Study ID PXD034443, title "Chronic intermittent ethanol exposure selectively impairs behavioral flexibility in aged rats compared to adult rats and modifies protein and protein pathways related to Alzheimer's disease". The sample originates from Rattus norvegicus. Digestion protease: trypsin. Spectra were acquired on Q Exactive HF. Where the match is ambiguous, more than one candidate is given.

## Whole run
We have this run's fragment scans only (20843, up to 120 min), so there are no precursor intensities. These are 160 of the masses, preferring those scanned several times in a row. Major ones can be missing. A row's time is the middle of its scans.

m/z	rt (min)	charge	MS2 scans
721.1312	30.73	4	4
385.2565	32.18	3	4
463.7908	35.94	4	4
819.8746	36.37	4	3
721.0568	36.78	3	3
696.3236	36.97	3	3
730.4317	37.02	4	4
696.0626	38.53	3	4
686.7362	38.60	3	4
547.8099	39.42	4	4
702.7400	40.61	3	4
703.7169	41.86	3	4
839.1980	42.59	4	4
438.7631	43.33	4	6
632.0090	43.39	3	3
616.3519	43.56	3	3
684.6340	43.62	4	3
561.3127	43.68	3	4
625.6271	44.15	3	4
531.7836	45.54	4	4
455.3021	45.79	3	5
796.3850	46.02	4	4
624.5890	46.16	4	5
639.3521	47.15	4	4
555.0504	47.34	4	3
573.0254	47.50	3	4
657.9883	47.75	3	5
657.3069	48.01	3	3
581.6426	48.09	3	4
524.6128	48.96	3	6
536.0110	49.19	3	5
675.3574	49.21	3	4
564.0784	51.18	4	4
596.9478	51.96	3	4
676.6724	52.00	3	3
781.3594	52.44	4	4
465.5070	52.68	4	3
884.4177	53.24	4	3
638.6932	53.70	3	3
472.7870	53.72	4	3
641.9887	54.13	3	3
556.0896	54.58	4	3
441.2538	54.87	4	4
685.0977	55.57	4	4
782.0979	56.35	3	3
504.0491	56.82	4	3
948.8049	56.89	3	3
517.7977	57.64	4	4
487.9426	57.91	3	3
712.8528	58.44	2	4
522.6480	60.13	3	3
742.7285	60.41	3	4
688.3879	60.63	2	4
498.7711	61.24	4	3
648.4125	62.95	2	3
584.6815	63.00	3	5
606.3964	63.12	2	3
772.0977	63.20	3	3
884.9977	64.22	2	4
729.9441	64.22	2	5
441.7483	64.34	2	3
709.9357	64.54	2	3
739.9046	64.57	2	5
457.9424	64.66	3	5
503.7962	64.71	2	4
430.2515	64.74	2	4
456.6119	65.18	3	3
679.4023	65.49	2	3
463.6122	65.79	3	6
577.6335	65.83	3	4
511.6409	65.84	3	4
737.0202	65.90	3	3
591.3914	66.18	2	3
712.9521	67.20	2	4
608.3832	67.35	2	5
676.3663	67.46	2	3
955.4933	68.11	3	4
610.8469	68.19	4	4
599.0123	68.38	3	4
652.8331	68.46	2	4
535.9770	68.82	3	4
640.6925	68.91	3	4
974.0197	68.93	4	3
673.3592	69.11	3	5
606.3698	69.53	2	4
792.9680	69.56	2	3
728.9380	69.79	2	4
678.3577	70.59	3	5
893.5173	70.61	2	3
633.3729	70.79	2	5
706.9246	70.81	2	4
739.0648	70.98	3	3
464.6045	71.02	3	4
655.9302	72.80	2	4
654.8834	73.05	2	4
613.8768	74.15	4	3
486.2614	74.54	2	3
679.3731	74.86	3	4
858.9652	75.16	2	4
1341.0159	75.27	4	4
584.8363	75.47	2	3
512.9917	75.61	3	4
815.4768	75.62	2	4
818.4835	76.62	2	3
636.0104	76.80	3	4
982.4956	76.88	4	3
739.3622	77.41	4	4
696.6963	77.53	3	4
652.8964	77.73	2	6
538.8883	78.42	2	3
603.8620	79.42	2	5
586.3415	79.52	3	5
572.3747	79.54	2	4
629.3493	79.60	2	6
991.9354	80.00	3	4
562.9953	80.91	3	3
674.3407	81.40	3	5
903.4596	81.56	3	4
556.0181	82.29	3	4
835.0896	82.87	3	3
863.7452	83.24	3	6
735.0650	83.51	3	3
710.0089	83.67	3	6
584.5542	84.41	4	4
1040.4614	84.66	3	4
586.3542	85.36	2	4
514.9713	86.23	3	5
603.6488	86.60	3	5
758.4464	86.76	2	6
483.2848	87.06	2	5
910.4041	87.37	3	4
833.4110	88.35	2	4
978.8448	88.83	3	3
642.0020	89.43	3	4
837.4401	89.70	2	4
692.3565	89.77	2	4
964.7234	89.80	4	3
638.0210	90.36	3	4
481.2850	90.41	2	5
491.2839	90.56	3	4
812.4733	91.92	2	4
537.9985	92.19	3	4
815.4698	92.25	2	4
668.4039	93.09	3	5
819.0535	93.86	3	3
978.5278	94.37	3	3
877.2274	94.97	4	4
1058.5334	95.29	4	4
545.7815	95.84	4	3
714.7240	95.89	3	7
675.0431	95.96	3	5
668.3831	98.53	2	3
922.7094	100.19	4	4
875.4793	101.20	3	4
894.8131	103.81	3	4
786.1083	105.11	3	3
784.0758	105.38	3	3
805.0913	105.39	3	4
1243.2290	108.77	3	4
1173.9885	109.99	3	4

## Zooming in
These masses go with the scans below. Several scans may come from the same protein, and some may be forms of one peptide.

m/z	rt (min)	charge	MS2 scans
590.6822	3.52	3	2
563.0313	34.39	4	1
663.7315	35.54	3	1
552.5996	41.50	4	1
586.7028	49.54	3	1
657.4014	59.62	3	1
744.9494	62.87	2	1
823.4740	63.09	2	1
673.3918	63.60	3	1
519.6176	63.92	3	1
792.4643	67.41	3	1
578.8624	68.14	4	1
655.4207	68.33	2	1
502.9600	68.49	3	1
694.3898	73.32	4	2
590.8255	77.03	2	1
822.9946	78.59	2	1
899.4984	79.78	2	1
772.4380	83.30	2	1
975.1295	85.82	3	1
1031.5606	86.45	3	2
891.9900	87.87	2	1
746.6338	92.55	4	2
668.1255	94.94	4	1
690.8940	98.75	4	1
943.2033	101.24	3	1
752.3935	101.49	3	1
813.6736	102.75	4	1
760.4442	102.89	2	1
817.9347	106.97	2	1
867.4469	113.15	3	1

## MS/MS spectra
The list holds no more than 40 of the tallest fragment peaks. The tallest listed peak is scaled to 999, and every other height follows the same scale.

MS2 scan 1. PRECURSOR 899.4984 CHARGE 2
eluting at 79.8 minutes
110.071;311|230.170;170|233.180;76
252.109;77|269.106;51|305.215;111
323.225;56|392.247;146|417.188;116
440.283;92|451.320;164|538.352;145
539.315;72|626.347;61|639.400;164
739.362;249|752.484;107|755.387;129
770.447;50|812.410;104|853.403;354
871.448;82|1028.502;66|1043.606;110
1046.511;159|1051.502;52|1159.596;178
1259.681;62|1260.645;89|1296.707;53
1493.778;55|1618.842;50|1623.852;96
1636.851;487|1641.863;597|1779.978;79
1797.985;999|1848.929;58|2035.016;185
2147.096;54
Top candidate: [+304.2071]-SFSEGSFLTSK[+304.2071] - 0.99
Protein: Oxysterol-binding protein (Osbp2, D3ZHG4)
Peak labels: whole tag = 305.215, b1 = 392.247, y1 = 451.320, y2 = 538.352, b2 = 539.315, b3 = 626.347, y3 = 639.400, y4 = 752.484, b4 = 755.387, b5 = 812.410, b7-H2O = 1028.502, y7 = 1043.606, b7 = 1046.511, b8 = 1159.596, y9 = 1259.681, b9 = 1260.645, precursor = 1797.985

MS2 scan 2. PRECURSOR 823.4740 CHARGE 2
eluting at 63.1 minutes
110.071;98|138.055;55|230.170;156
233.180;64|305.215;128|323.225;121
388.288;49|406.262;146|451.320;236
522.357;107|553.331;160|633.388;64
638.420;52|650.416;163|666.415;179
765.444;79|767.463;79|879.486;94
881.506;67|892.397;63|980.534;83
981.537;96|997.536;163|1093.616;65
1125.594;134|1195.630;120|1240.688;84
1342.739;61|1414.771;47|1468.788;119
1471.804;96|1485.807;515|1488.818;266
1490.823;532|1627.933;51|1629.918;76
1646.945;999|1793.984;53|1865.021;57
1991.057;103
Top candidate: [+304.2071]-TFLTNDQAK[+304.2071] - 0.99
Protein: E3 SUMO-protein ligase RanBP2 (Ranbp2, A0A8I5YC36)
Peak labels: whole tag = 305.215, b1 = 406.262, y1 = 451.320, y2 = 522.357, b2 = 553.331, y3-NH3 = 633.388, a3 = 638.420, y3 = 650.416, b3 = 666.415, y4 = 765.444, b4 = 767.463, y5 = 879.486, b5 = 881.506, y6 = 980.534, y6 13C = 981.537, y7 = 1093.616, b8 = 1195.630, y8 = 1240.688

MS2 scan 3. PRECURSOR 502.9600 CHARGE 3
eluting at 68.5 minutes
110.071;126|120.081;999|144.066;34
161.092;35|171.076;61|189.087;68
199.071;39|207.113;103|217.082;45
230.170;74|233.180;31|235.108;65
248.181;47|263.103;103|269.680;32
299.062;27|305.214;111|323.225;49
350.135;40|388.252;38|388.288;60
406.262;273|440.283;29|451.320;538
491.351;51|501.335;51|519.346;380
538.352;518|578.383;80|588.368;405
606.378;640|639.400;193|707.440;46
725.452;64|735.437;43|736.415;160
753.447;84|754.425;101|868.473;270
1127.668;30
Top candidate: [+304.2071]-TLSFDTSK[+304.2071] - 0.99
Protein: Rab11 family-interacting protein 2 (Rab11fip2, A0A8I6A8W0)
Peak labels: F immonium = 120.081, int(TS-CO) = 161.092, int(TS-H2O) = 171.076, int(TS) = 189.087, int(DT-H2O) = 199.071, int(SF-CO) = 207.113, int(DT) = 217.082, int(SF) = 235.108, int(FD) = 263.103, y2++ = 269.680, whole tag = 305.214, int(SFD) = 350.135, b1 = 406.262, y1 = 451.320, a2 = 491.351, b2-H2O = 501.335, b2 = 519.346, y2 = 538.352, a3 = 578.383, b3-H2O = 588.368, b3 = 606.378, y3 = 639.400, a4 = 725.452, b4-H2O = 735.437, y4-H2O = 736.415, b4 = 753.447, y4 = 754.425, b5 = 868.473

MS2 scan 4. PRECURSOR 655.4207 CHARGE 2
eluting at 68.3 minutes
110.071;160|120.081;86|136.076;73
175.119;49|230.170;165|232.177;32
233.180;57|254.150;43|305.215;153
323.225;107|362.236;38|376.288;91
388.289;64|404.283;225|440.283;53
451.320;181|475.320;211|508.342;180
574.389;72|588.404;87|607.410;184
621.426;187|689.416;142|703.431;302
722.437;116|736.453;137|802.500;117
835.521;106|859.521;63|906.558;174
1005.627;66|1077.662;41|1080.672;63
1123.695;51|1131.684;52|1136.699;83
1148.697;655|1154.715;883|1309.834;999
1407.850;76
Top candidate: [+304.2071]-VALDVGK[+304.2071] - 0.95
Protein: DNA polymerase subunit gamma-2 (Polg2, A6HK56)
Peak labels: whole tag = 305.215, a1 = 376.288, b1 = 404.283, y1 = 451.320, b2 = 475.320, y2 = 508.342, b3 = 588.404, y3 = 607.410, b4 = 703.431, y4 = 722.437, b5 = 802.500, y5 = 835.521, b6 = 859.521, y6 = 906.558, precursor = 1309.834

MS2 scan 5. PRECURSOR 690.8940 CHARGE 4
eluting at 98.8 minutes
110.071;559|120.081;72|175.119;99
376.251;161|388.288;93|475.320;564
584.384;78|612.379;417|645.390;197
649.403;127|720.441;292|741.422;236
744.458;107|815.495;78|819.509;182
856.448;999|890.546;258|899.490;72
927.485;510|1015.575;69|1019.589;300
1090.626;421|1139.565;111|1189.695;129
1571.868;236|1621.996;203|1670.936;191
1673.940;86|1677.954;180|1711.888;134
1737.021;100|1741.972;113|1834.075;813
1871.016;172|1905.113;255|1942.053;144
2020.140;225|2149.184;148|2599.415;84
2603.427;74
Top candidate: [+304.2071]-AVHEDAPDK[+304.2071]VAEAVATFLIR - 0.99
Protein: Protein phosphatase methylesterase 1 (Ppme1, Q4FZT2)
Peak labels: H immonium = 110.071, F immonium = 120.081, y1 = 175.119, b1 = 376.251, b2 = 475.320, a3 = 584.384, b3 = 612.379, int(PDK[+304.2071]) = 645.390, y5 = 649.403, y6 = 720.441, b4 = 741.422, int(PDK[+304.2071]V) = 744.458, int(PDK[+304.2071]VA) = 815.495, y7 = 819.509, b5 = 856.448, y8 = 890.546, a6 = 899.490, b6 = 927.485, y9 = 1019.589, y10 = 1090.626, b8 = 1139.565, y11 = 1189.695, b9 = 1571.868, y12 = 1621.996, b10 = 1670.936, y13 = 1737.021, b11 = 1741.972, y14 = 1834.075, b12 = 1871.016, y15 = 1905.113, b13 = 1942.053, y16 = 2020.140, y17 = 2149.184

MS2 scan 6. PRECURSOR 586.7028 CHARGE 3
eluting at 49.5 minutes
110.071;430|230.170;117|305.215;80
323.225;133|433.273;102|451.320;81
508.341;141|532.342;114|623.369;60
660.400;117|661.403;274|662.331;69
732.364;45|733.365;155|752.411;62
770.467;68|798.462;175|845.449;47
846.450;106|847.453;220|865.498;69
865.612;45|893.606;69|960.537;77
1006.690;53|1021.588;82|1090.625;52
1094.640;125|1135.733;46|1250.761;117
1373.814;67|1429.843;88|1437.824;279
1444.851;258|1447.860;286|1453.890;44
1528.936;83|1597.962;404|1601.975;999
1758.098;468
Top candidate: [+304.2071]-K[+304.2071]GVLEDGK[+304.2071] - 0.90
Protein: Disks large-associated protein 4 (Dlgap4, P97839)
Peak labels: whole tag = 305.215, y1 = 451.320, y2 = 508.341, y3 = 623.369, y4 = 752.411, y5 = 865.498, a3 = 865.612, b3 = 893.606, b4 = 1006.690, y7 = 1021.588, b5 = 1135.733, b6 = 1250.761, precursor = 1758.098

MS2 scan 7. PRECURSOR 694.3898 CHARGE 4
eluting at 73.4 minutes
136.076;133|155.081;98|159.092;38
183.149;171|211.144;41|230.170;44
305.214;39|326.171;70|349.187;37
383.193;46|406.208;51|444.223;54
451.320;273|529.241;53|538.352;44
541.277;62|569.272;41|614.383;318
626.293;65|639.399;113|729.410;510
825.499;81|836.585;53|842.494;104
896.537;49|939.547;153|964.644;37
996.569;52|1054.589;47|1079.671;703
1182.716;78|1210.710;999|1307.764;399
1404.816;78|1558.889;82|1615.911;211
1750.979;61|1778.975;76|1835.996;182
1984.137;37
Top candidate: [+304.2071]-VK[+304.2071]QDMPPPGGYGPIDYK[+304.2071] - 0.99
Protein: NADH dehydrogenase [ubiquinone] 1 alpha subcomplex subunit 13 (Yjefn3, A0ABK0LD16)
Peak labels: Y immonium = 136.076, int(PG) = 155.081, int(PI-CO) = 183.149, int(PI) = 211.144, whole tag = 305.214, int(PID) = 326.171, int(PPPG) = 349.187, int(GPID) = 383.193, int(PPPGG) = 406.208, y1 = 451.320, int(PPGGYG) = 529.241, int(PPPGGY) = 569.272, y2 = 614.383, y3 = 729.410, b2 = 836.585, y4 = 842.494, y5 = 939.547, b3 = 964.644, y6 = 996.569, b4 = 1079.671, a5 = 1182.716, b5 = 1210.710, b6 = 1307.764, b7 = 1404.816, b9 = 1558.889, b10 = 1615.911, a11 = 1750.979, b11 = 1778.975, b12 = 1835.996

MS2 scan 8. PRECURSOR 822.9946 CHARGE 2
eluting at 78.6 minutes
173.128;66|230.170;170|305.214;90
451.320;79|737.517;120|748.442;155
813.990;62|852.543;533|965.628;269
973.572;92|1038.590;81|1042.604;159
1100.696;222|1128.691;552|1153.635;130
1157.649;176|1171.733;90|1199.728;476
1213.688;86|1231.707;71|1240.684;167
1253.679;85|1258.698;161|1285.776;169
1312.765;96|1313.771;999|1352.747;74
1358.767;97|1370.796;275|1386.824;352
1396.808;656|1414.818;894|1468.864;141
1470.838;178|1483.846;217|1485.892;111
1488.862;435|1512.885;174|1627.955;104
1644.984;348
Top candidate: [+304.2071]-K[+304.2071]DLYANTVL - 0.99
Protein: Actin, cytoplasmic 2 (Actg1, P63259) (or a close relative)
Peak labels: whole tag = 305.214, b1 = 737.517, b8-H2O++ = 748.442, precursor-H2O++ = 813.990, b2 = 852.543, b3 = 965.628, a4 = 1100.696, b4 = 1128.691, a5 = 1171.733, b5 = 1199.728, a6 = 1285.776, b6 = 1313.771, a7 = 1386.824, b7-H2O = 1396.808, b7 = 1414.818, precursor = 1644.984

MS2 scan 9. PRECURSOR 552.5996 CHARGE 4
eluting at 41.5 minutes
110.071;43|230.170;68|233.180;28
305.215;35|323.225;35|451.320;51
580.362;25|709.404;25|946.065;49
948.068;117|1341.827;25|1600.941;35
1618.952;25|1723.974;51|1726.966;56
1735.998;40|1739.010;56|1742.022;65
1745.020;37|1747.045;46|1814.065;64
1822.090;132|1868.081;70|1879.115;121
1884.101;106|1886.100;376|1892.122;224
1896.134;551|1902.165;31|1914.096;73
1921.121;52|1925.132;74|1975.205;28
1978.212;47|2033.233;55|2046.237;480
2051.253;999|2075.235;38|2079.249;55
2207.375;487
Top candidate: [+304.2071]-K[+304.2071]ESIK[+304.2071]EEK[+304.2071] - 0.90
Protein: Translocation protein SEC62 (Sec62, Q7TP42)
Peak labels: whole tag = 305.215, y1 = 451.320, y2 = 580.362, y3 = 709.404, y6 = 1341.827, precursor = 2207.375

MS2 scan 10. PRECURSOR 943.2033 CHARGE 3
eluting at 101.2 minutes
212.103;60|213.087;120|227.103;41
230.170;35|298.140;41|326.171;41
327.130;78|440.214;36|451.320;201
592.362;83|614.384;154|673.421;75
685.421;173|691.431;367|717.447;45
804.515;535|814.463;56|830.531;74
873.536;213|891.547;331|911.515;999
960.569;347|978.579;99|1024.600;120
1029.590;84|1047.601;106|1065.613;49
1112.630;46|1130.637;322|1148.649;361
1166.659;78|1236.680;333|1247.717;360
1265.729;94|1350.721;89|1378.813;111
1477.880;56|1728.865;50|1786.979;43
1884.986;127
Top candidate: [+304.2071]-SLSVLSSSTVLVNPDIPEAYK[+304.2071] - 0.99
Protein: Replication protein A subunit (Rpa1, Q7TP21)
Peak labels: int(NP) = 212.103, int(PD) = 213.087, int(PE) = 227.103, int(PEA) = 298.140, int(PDI) = 326.171, int(NPD) = 327.130, int(NPDI) = 440.214, y1 = 451.320, b3 = 592.362, y2 = 614.384, b4-H2O = 673.421, y3 = 685.421, b4 = 691.431, b5 = 804.515, y4 = 814.463, b6-H2O = 873.536, b6 = 891.547, y5 = 911.515, b7-H2O = 960.569, b7 = 978.579, y6 = 1024.600, b8-H2O = 1047.601, b8 = 1065.613, b9-H2O = 1148.649, b9 = 1166.659, y8 = 1236.680, b10-H2O = 1247.717, b10 = 1265.729, y9 = 1350.721, b11 = 1378.813, b12 = 1477.880, b15-NH3 = 1786.979

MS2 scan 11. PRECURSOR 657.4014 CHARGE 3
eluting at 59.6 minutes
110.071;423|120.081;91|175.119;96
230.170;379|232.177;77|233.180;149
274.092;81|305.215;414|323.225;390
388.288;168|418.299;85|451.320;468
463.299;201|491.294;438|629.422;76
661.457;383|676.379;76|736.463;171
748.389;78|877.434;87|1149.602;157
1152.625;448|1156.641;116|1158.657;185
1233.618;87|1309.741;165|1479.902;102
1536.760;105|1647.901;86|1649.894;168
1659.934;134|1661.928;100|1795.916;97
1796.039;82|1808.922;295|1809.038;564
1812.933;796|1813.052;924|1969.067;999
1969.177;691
Top candidate: [+304.2071]-WQEEK[+304.2071]PLK[+304.2071] - 0.99
Protein: Histamine H2 receptor (Hrh2, P25102)
Peak labels: whole tag = 305.215, y1 = 451.320, a1 = 463.299, b1 = 491.294, y3 = 661.457, b3 = 748.389, b4 = 877.434, b5 = 1309.741, y7 = 1479.902

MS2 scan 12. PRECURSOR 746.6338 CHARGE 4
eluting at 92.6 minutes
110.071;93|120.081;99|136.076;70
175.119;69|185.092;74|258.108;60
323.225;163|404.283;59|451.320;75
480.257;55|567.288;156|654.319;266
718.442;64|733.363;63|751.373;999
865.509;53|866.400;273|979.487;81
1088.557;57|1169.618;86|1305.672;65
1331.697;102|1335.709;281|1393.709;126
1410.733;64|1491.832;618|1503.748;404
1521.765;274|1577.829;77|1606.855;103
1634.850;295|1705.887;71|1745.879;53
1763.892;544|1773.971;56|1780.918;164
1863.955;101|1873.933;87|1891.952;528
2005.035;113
Top candidate: [+304.2071]-ADAYFSPIHSQLEQLLDPSSFTGR - 0.99
Protein: Adenylosuccinate lyase (Adsl, A6HSY1)
Peak labels: H immonium = 110.071, F immonium = 120.081, Y immonium = 136.076, y1 = 175.119, int(SP) = 185.092, int(EQ) = 258.108, y4 = 480.257, y5 = 567.288, y6 = 654.319, y7-H2O = 733.363, y7 = 751.373, y8 = 866.400, y9 = 979.487, b8 = 1169.618, b10 = 1393.709, b11-H2O = 1503.748, b11 = 1521.765, a12 = 1606.855, b12 = 1634.850, b13-H2O = 1745.879, b13 = 1763.892, a14 = 1863.955, b14-H2O = 1873.933, b14 = 1891.952, b15 = 2005.035

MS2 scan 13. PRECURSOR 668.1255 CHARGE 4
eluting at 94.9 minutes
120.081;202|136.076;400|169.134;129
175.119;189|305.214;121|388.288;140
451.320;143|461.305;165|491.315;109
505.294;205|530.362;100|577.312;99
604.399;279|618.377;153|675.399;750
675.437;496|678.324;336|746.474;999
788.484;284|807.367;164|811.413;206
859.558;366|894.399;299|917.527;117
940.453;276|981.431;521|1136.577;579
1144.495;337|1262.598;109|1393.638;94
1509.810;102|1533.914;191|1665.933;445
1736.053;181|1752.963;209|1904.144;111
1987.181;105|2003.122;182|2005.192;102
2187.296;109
Top candidate: [+304.2071]-AELGLESPK[+304.2071]PVESFASMLR - 0.99
Protein: RCG41402, isoform CRA_c (Mrps28, A6IH67)
Peak labels: F immonium = 120.081, y1 = 175.119, whole tag = 305.214, b2 = 505.294, y5 = 577.312, b3 = 618.377, b4 = 675.399, b5 = 788.484, y7 = 811.413, b6 = 917.527, y8 = 940.453, y10 = 1136.577, b9 = 1533.914, y12 = 1665.933, y13 = 1752.963
Apparently also in the isolation window: [+304.2071]-SVLAALYSSEGSVMER [z=3] - b2 = 491.315, b3 = 604.399, b4 = 675.437, y6 = 678.324, b5 = 746.474, y7 = 807.367, b6 = 859.558, y8 = 894.399, y9 = 981.431, y10 = 1144.495

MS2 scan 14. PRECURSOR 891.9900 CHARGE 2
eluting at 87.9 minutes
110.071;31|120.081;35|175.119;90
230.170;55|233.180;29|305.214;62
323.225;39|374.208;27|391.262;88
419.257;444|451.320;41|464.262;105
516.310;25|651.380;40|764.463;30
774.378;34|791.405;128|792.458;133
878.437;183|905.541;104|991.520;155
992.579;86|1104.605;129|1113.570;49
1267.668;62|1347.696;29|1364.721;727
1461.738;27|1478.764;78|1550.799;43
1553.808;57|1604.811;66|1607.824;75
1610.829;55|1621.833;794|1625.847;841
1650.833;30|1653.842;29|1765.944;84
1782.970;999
Top candidate: [+304.2071]-NPYLLSPTEAFAR - 0.99
Protein: Disks large-associated protein 4 (Dlgap4, P97839)
Peak labels: F immonium = 120.081, y1 = 175.119, whole tag = 305.214, int(PYL) = 374.208, a1 = 391.262, b1 = 419.257, y4 = 464.262, b2 = 516.310, a3 = 651.380, a4 = 764.463, y7-NH3 = 774.378, y7 = 791.405, b4 = 792.458, y8 = 878.437, b5 = 905.541, y9 = 991.520, b6 = 992.579, y10 = 1104.605, y11 = 1267.668, y12-NH3 = 1347.696, y12 = 1364.721, precursor = 1782.970

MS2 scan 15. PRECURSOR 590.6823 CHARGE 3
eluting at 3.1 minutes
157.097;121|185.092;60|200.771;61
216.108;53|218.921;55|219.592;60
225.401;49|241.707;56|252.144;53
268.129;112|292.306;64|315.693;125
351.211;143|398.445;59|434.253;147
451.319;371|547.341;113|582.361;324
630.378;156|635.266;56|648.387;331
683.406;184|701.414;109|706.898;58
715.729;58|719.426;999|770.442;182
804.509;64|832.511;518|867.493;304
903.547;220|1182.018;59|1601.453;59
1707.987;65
Top candidate: [+304.2071]-EITALAPSTMK[+304.2071] - 0.99
Protein: Actin, cytoplasmic 2 (Actg1, P63259) (or a close relative)
Peak labels: int(PS-CO) = 157.097, int(PS) = 185.092, b1 = 434.253, y1 = 451.319, b2 = 547.341, y2 = 582.361, b3-H2O = 630.378, b3 = 648.387, y3 = 683.406, b4-H2O = 701.414, b4 = 719.426, y4 = 770.442, a5 = 804.509, b5 = 832.511, y5 = 867.493, b6 = 903.547

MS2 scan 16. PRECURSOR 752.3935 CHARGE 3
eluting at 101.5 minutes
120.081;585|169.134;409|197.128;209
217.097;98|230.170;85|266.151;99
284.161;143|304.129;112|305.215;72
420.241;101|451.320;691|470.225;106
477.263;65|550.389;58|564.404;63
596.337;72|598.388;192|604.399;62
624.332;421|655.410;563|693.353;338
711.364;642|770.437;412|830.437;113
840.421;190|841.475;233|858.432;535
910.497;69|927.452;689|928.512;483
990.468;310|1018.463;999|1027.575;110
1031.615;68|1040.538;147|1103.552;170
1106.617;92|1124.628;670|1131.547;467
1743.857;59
Top candidate: [+304.2071]-DGFSFC[+57.0215]IPVSADGFK[+304.2071] - 0.99
Protein: E3 SUMO-protein ligase RanBP2 (Ranbp2, A0A8I5YC36)
Peak labels: F immonium = 120.081, int(PV-CO) = 169.134, int(PV) = 197.128, int(PVS-H2O) = 266.151, int(PVS) = 284.161, whole tag = 305.215, b1 = 420.241, y1 = 451.320, int(PVSAD) = 470.225, b2 = 477.263, a3 = 596.337, y2 = 598.388, b3 = 624.332, y3 = 655.410, b4-H2O = 693.353, b4 = 711.364, y4 = 770.437, a5 = 830.437, b5-H2O = 840.421, y5 = 841.475, b5 = 858.432, y6-H2O = 910.497, y6 = 928.512, a6 = 990.468, b6 = 1018.463, y7 = 1027.575, a7 = 1103.552, y8-H2O = 1106.617, y8 = 1124.628, b7 = 1131.547

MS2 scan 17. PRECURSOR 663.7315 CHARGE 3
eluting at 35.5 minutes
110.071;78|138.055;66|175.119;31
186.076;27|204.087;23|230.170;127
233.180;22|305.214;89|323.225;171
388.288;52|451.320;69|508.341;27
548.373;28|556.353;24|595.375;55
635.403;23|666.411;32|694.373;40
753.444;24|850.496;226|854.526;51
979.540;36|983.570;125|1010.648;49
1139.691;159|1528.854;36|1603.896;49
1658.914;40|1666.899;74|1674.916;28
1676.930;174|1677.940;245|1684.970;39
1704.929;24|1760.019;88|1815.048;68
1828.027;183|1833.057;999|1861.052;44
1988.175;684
Top candidate: [+304.2071]-TTAK[+304.2071]EPSASGK[+304.2071] - 0.99
Protein: Isoform DPPX-S of A-type potassium channel modulatory protein DPP6 (Dpp6, P46101-2) (or a close relative)
Peak labels: whole tag = 305.214, y1 = 451.320, y2 = 508.341, y3 = 595.375, y4 = 666.411, y5 = 753.444, y6 = 850.496, y7 = 979.540, b4 = 1010.648, b5 = 1139.691

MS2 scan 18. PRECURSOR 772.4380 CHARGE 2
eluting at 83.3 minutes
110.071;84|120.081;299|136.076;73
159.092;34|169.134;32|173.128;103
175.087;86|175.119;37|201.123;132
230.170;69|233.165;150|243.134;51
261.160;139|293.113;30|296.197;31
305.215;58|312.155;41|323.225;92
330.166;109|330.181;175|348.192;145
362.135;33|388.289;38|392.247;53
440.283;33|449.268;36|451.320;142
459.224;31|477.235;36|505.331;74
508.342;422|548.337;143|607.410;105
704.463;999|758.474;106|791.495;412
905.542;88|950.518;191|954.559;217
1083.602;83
Top candidate: FLSLEYSPVGK[+304.2071] - 0.99
Protein: Rho GTPase-activating protein 39 (Arhgap39, A6HSD4)
Peak labels: F immonium = 120.081, Y immonium = 136.076, int(LS-CO) = 173.128, int(LS) = 201.123, a2 = 233.165, int(LE) = 243.134, b2 = 261.160, int(EY) = 293.113, whole tag = 305.215, int(SLE-H2O) = 312.155, int(SLE) = 330.166, b3-H2O = 330.181, b3 = 348.192, y1 = 451.320, y2 = 508.342, y3 = 607.410, y4 = 704.463, y5 = 791.495, y6 = 954.559, y7 = 1083.602

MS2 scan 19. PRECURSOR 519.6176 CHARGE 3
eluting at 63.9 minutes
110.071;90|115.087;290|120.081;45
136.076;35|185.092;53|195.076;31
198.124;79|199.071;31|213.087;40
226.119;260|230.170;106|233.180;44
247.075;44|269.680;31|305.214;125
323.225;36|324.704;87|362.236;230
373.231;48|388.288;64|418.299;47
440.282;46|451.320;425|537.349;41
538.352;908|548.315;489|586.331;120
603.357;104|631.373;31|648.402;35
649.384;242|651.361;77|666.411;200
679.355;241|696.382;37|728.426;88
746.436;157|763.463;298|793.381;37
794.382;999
Top candidate: [+304.2071]-GWMDPQSK[+304.2071] - 0.99
Protein: P2X purinoceptor 7 (P2rx7, Q64663)
Peak labels: int(DP-CO) = 185.092, int(PQ-CO) = 198.124, int(DP) = 213.087, int(PQ) = 226.119, int(MD) = 247.075, y2++ = 269.680, whole tag = 305.214, y3-H2O++ = 324.704, b1 = 362.236, y4-H2O++ = 373.231, y1 = 451.320, y2 = 538.352, b2 = 548.315, y3-H2O = 648.402, y3-NH3 = 649.384, a3 = 651.361, y3 = 666.411, b3 = 679.355, y4-NH3 = 746.436, y4 = 763.463, b4 = 794.382

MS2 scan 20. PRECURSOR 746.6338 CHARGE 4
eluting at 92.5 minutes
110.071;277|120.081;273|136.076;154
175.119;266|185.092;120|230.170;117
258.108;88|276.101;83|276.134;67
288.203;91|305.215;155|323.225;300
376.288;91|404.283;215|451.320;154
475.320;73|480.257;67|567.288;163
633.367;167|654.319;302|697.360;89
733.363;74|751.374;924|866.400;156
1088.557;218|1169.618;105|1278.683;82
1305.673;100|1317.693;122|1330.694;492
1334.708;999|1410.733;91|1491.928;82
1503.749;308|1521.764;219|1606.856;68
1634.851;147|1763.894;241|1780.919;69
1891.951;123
The same precursor as scan 12 and at about the same time. Recurring here: scan 12's b13, b14, y1, y4, y5, y6, y7 and y8.
Top candidate: [+304.2071]-ADAYFSPIHSQLEQLLDPSSFTGR - 0.99
Protein: Adenylosuccinate lyase (Adsl, A6HSY1)
Peak labels: H immonium = 110.071, F immonium = 120.081, Y immonium = 136.076, y1 = 175.119, int(SP) = 185.092, int(EQ) = 258.108, whole tag = 305.215, y4 = 480.257, y5 = 567.288, y6 = 654.319, b10++ = 697.360, y7-H2O = 733.363, y7 = 751.374, y8 = 866.400, b8 = 1169.618, b11-H2O = 1503.749, b11 = 1521.764, a12 = 1606.856, b12 = 1634.851, b13 = 1763.894, b14 = 1891.951

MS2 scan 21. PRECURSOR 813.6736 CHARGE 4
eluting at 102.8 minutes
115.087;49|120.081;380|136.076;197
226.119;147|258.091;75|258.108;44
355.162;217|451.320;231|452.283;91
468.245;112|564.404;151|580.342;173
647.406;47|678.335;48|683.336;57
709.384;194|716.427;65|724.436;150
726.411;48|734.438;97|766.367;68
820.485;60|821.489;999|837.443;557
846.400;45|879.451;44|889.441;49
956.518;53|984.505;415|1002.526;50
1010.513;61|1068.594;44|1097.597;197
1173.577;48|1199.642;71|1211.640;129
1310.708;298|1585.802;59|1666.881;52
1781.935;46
Top candidate: [+304.2071]-FQEQFLNVSGMPQELSQYPC[+57.0215]LK[+304.2071] - 0.99
Protein: Ral GTPase-activating protein subunit beta (Ralgapb, P86410)
Peak labels: F immonium = 120.081, Y immonium = 136.076, int(PQ) = 226.119, int(PC[+57.0215]) = 258.091, int(QE) = 258.108, int(PQE) = 355.162, y1 = 451.320, b1 = 452.283, int(PQEL) = 468.245, y2 = 564.404, b2 = 580.342, int(PQELSQ) = 683.336, b3 = 709.384, y3 = 724.436, y4 = 821.489, b4 = 837.443, a5 = 956.518, b5 = 984.505, b6 = 1097.597, y7 = 1199.642, b7 = 1211.640, b8 = 1310.708, b11 = 1585.802, y11 = 1666.881

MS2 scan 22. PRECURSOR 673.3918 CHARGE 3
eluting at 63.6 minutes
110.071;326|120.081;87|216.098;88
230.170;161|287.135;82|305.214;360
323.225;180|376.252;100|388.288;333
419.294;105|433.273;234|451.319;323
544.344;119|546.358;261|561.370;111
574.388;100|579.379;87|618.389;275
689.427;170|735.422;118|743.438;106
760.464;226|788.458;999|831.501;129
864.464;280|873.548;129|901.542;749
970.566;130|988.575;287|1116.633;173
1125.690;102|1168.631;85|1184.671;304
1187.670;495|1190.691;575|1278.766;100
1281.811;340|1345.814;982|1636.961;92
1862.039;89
Top candidate: no peptide assigned

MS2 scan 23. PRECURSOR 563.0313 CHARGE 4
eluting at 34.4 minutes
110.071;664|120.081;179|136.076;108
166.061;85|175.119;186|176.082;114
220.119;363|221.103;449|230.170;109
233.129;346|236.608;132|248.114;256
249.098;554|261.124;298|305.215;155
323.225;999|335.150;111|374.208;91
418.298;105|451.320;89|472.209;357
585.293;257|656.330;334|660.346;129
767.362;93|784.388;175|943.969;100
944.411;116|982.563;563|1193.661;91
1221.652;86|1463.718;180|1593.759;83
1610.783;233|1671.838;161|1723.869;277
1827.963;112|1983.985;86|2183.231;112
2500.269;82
Top candidate: [+304.2071]-QHPYLFSQC[+57.0215]QAIHC[+57.0215]R - 0.99
Protein: Leukotriene A-4 hydrolase (Lta4h, P30349)
Peak labels: H immonium = 110.071, F immonium = 120.081, Y immonium = 136.076, y1 = 175.119, y3++ = 236.608, whole tag = 305.215, y2 = 335.150, int(PYL) = 374.208, y3 = 472.209, y4 = 585.293, y5 = 656.330, y6-NH3 = 767.362, y6 = 784.388, y7 = 944.411

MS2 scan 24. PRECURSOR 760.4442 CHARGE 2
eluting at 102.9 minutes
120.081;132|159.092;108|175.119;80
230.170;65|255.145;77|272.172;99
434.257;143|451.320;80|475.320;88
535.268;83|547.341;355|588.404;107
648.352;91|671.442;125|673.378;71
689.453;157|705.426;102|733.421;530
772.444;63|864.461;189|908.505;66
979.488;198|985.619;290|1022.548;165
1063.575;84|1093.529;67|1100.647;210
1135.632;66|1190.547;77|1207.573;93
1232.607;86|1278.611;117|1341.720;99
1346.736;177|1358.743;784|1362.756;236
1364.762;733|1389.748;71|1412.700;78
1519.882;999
Top candidate: [+304.2071]-DDLIFNIIPR - 0.99
Protein: Transmembrane protein 126A (Tmem126a, Q5HZA9)
Peak labels: F immonium = 120.081, y1 = 175.119, y2-NH3 = 255.145, y2 = 272.172, b2 = 535.268, b3 = 648.352, b5 = 908.505, y8 = 985.619, b6 = 1022.548, y9 = 1100.647, b7 = 1135.632, precursor = 1519.882

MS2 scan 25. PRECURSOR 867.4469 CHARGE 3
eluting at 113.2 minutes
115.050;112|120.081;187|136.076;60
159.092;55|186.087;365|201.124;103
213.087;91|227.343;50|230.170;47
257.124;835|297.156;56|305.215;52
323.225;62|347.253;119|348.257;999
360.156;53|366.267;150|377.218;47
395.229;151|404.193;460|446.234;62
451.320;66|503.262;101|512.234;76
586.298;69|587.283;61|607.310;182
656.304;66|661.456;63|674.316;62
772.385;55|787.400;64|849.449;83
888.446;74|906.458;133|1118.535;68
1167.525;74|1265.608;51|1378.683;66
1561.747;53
Top candidate: no reliable match

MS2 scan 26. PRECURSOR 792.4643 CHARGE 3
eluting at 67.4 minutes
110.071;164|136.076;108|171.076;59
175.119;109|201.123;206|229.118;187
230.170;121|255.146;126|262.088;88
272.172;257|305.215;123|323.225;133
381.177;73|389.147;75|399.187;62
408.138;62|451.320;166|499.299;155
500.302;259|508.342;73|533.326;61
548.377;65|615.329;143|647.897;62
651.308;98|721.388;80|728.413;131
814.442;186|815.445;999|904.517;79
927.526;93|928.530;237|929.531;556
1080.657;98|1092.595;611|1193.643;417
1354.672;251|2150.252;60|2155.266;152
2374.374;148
Top candidate: [+304.2071]-LDK[+304.2071]DLTIGQM[+15.9949]QGK[+304.2071] - 0.90
Protein: Protein phosphatase methylesterase 1 (Ppme1, Q4FZT2)
Peak labels: whole tag = 305.215, y1 = 451.320, y2 = 508.342, b2 = 533.326, b6++ = 647.897, y6-CH4SO = 904.517, b4 = 1080.657

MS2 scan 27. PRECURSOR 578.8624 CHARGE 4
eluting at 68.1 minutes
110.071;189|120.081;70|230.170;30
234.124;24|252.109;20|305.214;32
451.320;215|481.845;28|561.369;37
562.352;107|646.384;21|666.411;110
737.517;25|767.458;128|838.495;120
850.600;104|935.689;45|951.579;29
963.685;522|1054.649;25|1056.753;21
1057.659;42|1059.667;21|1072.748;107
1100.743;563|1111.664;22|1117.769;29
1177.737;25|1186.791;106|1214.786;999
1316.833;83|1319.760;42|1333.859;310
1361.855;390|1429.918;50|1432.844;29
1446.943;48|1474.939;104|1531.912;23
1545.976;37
Top candidate: [+304.2071]-K[+304.2071]LLHNFLATSQK[+304.2071] - 0.99
Protein: Acyl-CoA thioesterase 9 (Acot9, F7ETS0)
Peak labels: H immonium = 110.071, F immonium = 120.081, int(HN) = 252.109, whole tag = 305.214, y1 = 451.320, y2-H2O = 561.369, y2-NH3 = 562.352, y3 = 666.411, b1 = 737.517, y4 = 767.458, y5 = 838.495, b2 = 850.600, a3 = 935.689, y6 = 951.579, b3 = 963.685, a4 = 1072.748, b4 = 1100.743, a5 = 1186.791, b5 = 1214.786, a6 = 1333.859, b6 = 1361.855, a7 = 1446.943, b7 = 1474.939, b8 = 1545.976

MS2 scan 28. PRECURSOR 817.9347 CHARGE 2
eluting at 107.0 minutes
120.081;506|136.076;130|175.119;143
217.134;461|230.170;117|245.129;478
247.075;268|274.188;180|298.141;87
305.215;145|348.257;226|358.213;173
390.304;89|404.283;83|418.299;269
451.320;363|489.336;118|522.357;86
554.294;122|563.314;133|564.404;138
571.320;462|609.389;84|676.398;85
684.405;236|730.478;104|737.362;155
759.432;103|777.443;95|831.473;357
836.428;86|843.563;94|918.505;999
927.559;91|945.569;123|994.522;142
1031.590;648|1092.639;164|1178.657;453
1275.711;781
Top candidate: MDIPFLSFLPAEVR - 0.99
Protein: NADH dehydrogenase [ubiquinone] 1 alpha subcomplex subunit 13 (Yjefn3, A0ABK0LD16)
Peak labels: F immonium = 120.081, y1 = 175.119, int(PF-CO) = 217.134, int(PF) = 245.129, b2 = 247.075, y2 = 274.188, int(PAE) = 298.141, int(IPF) = 358.213, y5-NH3 = 554.294, y5 = 571.320, y6 = 684.405, y7 = 831.473, y8 = 918.505, y9 = 1031.590, y10 = 1178.657, y11 = 1275.711

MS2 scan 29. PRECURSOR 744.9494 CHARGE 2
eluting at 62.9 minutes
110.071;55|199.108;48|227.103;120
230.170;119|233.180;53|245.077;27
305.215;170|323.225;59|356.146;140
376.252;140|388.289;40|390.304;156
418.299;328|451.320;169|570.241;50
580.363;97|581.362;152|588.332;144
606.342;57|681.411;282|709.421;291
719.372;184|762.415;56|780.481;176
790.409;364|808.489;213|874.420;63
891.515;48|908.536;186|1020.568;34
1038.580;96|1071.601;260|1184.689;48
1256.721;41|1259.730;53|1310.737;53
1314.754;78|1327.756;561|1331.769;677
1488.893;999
Top candidate: [+304.2071]-IYQVTEK[+304.2071] - 0.99
Protein: MIA SH3 domain ER export factor 3 (Mia3, A0ABK0LMS4)
Peak labels: whole tag = 305.215, a1 = 390.304, b1 = 418.299, y1 = 451.320, y2 = 580.363, b2 = 581.362, y3 = 681.411, b3 = 709.421, y4 = 780.481, b4 = 808.489, y5 = 908.536, b6-H2O = 1020.568, b6 = 1038.580, y6 = 1071.601, precursor = 1488.893

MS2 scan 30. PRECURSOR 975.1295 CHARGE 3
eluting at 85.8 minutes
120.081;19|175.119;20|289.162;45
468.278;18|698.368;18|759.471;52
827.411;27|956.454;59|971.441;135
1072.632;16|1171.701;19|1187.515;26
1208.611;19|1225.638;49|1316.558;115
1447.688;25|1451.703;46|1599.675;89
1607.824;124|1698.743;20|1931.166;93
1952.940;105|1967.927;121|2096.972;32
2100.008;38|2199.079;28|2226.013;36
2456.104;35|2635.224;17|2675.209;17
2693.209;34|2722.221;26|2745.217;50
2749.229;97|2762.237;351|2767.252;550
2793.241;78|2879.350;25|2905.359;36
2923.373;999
Top candidate: [+304.2071]-YTEEELRVPADETDFVC[+57.0215]FEGGR - 0.99
Protein: MIA SH3 domain ER export factor 3 (Mia3, A0ABK0LMS4)
Peak labels: F immonium = 120.081, y1 = 175.119, y3 = 289.162, b1 = 468.278, b3 = 698.368, b4 = 827.411, b5 = 956.454, y8 = 971.441, y10 = 1187.515, b7-NH3 = 1208.611, b7 = 1225.638, y11 = 1316.558, y14 = 1599.675, b11 = 1607.824, y15 = 1698.743, b14 = 1952.940, y17 = 1967.927, y18 = 2096.972, b15 = 2100.008, b16 = 2199.079, y19 = 2226.013, y21 = 2456.104, b19 = 2635.224, b20-NH3 = 2675.209, precursor = 2923.373

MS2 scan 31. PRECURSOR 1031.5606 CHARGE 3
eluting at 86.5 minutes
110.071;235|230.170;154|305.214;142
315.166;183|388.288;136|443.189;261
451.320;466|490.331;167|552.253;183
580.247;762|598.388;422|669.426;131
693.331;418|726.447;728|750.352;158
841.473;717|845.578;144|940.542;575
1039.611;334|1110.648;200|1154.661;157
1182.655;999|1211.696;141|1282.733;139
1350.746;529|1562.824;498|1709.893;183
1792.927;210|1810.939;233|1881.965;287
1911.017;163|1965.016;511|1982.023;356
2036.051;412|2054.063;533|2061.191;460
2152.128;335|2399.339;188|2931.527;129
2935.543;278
Top candidate: [+42.0106]-ASGNAHIGK[+304.2071]PAPDFTATAVVDGAFK[+304.2071] - 0.99
Protein: Peroxiredoxin-2 (rCG_51106, A6IY45)
Peak labels: H immonium = 110.071, whole tag = 305.214, b5 = 443.189, y1 = 451.320, int(GK[+304.2071]) = 490.331, a6 = 552.253, b6 = 580.247, y2 = 598.388, y3 = 669.426, b7 = 693.331, y4 = 726.447, b8 = 750.352, y5 = 841.473, y6 = 940.542, y7 = 1039.611, y8 = 1110.648, a9 = 1154.661, b9 = 1182.655, y9 = 1211.696, y10 = 1282.733, b11 = 1350.746, b13 = 1562.824, b14 = 1709.893, b15-H2O = 1792.927, b15 = 1810.939, b16 = 1881.965, y16 = 1911.017, b17-H2O = 1965.016, b18-H2O = 2036.051, b18 = 2054.063

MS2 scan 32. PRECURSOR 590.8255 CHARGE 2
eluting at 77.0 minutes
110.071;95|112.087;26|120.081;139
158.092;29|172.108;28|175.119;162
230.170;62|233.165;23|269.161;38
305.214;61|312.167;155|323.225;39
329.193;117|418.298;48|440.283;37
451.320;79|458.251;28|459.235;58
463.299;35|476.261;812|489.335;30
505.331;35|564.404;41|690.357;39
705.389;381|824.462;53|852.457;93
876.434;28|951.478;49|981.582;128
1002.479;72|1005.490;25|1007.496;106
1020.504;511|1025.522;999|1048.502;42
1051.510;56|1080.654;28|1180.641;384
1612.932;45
Top candidate: [+304.2071]-WVDFPGR - 0.90
Protein: Uncharacterized protein RGD1309188_predicted (Timm29, A6JNT6)
Peak labels: R-NH3 immonium = 112.087, F immonium = 120.081, y1-NH3 = 158.092, y1 = 175.119, whole tag = 305.214, y3-NH3 = 312.167, y3 = 329.193, y4-H2O = 458.251, y4-NH3 = 459.235, a1 = 463.299, y4 = 476.261, y6 = 690.357, b3 = 705.389, a4 = 824.462, b4 = 852.457, precursor = 1180.641

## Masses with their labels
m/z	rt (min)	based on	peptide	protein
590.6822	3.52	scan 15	[+304.2071]-EITALAPSTMK[+304.2071]	Actg1 (or a close relative)
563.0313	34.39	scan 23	[+304.2071]-QHPYLFSQC[+57.0215]QAIHC[+57.0215]R	Lta4h
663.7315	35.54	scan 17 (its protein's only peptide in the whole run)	[+304.2071]-TTAK[+304.2071]EPSASGK[+304.2071]	Dpp6 (or a close relative) (rests on one peptide)
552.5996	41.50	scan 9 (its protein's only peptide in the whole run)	[+304.2071]-K[+304.2071]ESIK[+304.2071]EEK[+304.2071]	Sec62 (rests on one peptide)
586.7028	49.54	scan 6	[+304.2071]-K[+304.2071]GVLEDGK[+304.2071]	Dlgap4
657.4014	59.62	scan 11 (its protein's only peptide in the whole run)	[+304.2071]-WQEEK[+304.2071]PLK[+304.2071]	Hrh2 (rests on one peptide)
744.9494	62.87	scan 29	[+304.2071]-IYQVTEK[+304.2071]	Mia3
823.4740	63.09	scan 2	[+304.2071]-TFLTNDQAK[+304.2071]	Ranbp2
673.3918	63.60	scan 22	unassigned	-
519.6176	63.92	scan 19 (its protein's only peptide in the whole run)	[+304.2071]-GWMDPQSK[+304.2071]	P2rx7 (rests on one peptide)
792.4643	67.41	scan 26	[+304.2071]-LDK[+304.2071]DLTIGQM[+15.9949]QGK[+304.2071]	Ppme1
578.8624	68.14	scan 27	[+304.2071]-K[+304.2071]LLHNFLATSQK[+304.2071]	Acot9
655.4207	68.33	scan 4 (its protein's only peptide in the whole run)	[+304.2071]-VALDVGK[+304.2071]	Polg2 (rests on one peptide)
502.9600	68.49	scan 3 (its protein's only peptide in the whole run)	[+304.2071]-TLSFDTSK[+304.2071]	Rab11fip2 (rests on one peptide)
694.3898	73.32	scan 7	[+304.2071]-VK[+304.2071]QDMPPPGGYGPIDYK[+304.2071]	Yjefn3
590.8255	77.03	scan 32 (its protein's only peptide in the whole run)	[+304.2071]-WVDFPGR	Timm29 (rests on one peptide)
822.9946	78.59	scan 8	[+304.2071]-K[+304.2071]DLYANTVL	Actg1 (or a close relative)
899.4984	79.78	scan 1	[+304.2071]-SFSEGSFLTSK[+304.2071]	Osbp2
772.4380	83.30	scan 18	FLSLEYSPVGK[+304.2071]	Arhgap39
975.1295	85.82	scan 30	[+304.2071]-YTEEELRVPADETDFVC[+57.0215]FEGGR	Mia3
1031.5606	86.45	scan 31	[+42.0106]-ASGNAHIGK[+304.2071]PAPDFTATAVVDGAFK[+304.2071]	Peroxiredoxin-2 (A6IY45)
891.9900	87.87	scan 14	[+304.2071]-NPYLLSPTEAFAR	Dlgap4
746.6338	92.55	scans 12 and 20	[+304.2071]-ADAYFSPIHSQLEQLLDPSSFTGR	Adsl
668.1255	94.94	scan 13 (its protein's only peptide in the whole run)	[+304.2071]-AELGLESPK[+304.2071]PVESFASMLR	Mrps28 (rests on one peptide)
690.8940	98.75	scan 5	[+304.2071]-AVHEDAPDK[+304.2071]VAEAVATFLIR	Ppme1
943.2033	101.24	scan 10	[+304.2071]-SLSVLSSSTVLVNPDIPEAYK[+304.2071]	Rpa1
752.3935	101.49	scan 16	[+304.2071]-DGFSFC[+57.0215]IPVSADGFK[+304.2071]	Ranbp2
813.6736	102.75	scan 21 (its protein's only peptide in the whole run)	[+304.2071]-FQEQFLNVSGMPQELSQYPC[+57.0215]LK[+304.2071]	Ralgapb (rests on one peptide)
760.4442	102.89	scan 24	[+304.2071]-DDLIFNIIPR	Tmem126a
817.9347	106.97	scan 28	MDIPFLSFLPAEVR	Yjefn3
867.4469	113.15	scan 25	unassigned	-

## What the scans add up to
- Scans 2 and 16: 2 peptides of E3 SUMO-protein ligase RanBP2 (Ranbp2, A0A8I5YC36). These scans cover residues 1761-1775 and 2057-2065 of its 3114 residues.
- Scans 5 and 26: 2 peptides of Protein phosphatase methylesterase 1 (Ppme1, Q4FZT2). These scans cover residues 326-338 and 350-369 of its 386 residues.
- Scans 6 and 14: 2 peptides of Disks large-associated protein 4 (Dlgap4, P97839). These scans cover residues 30-42 and 171-178 of its 992 residues.
- Scans 7 and 28: 2 peptides of NADH dehydrogenase [ubiquinone] 1 alpha subcomplex subunit 13 (Yjefn3, A0ABK0LD16). These scans cover residues 6-22 and 242-255 of its 312 residues.
- Scans 8 and 15: 2 peptides of Actin, cytoplasmic 2 (Actg1, P63259). These scans cover residues 291-299 and 316-326 of its 375 residues. Each could also come from a close relative.
- Scans 29 and 30: 2 peptides of MIA SH3 domain ER export factor 3 (Mia3, A0ABK0LMS4). These scans cover residues 108-129 and 1274-1280 of its 1968 residues.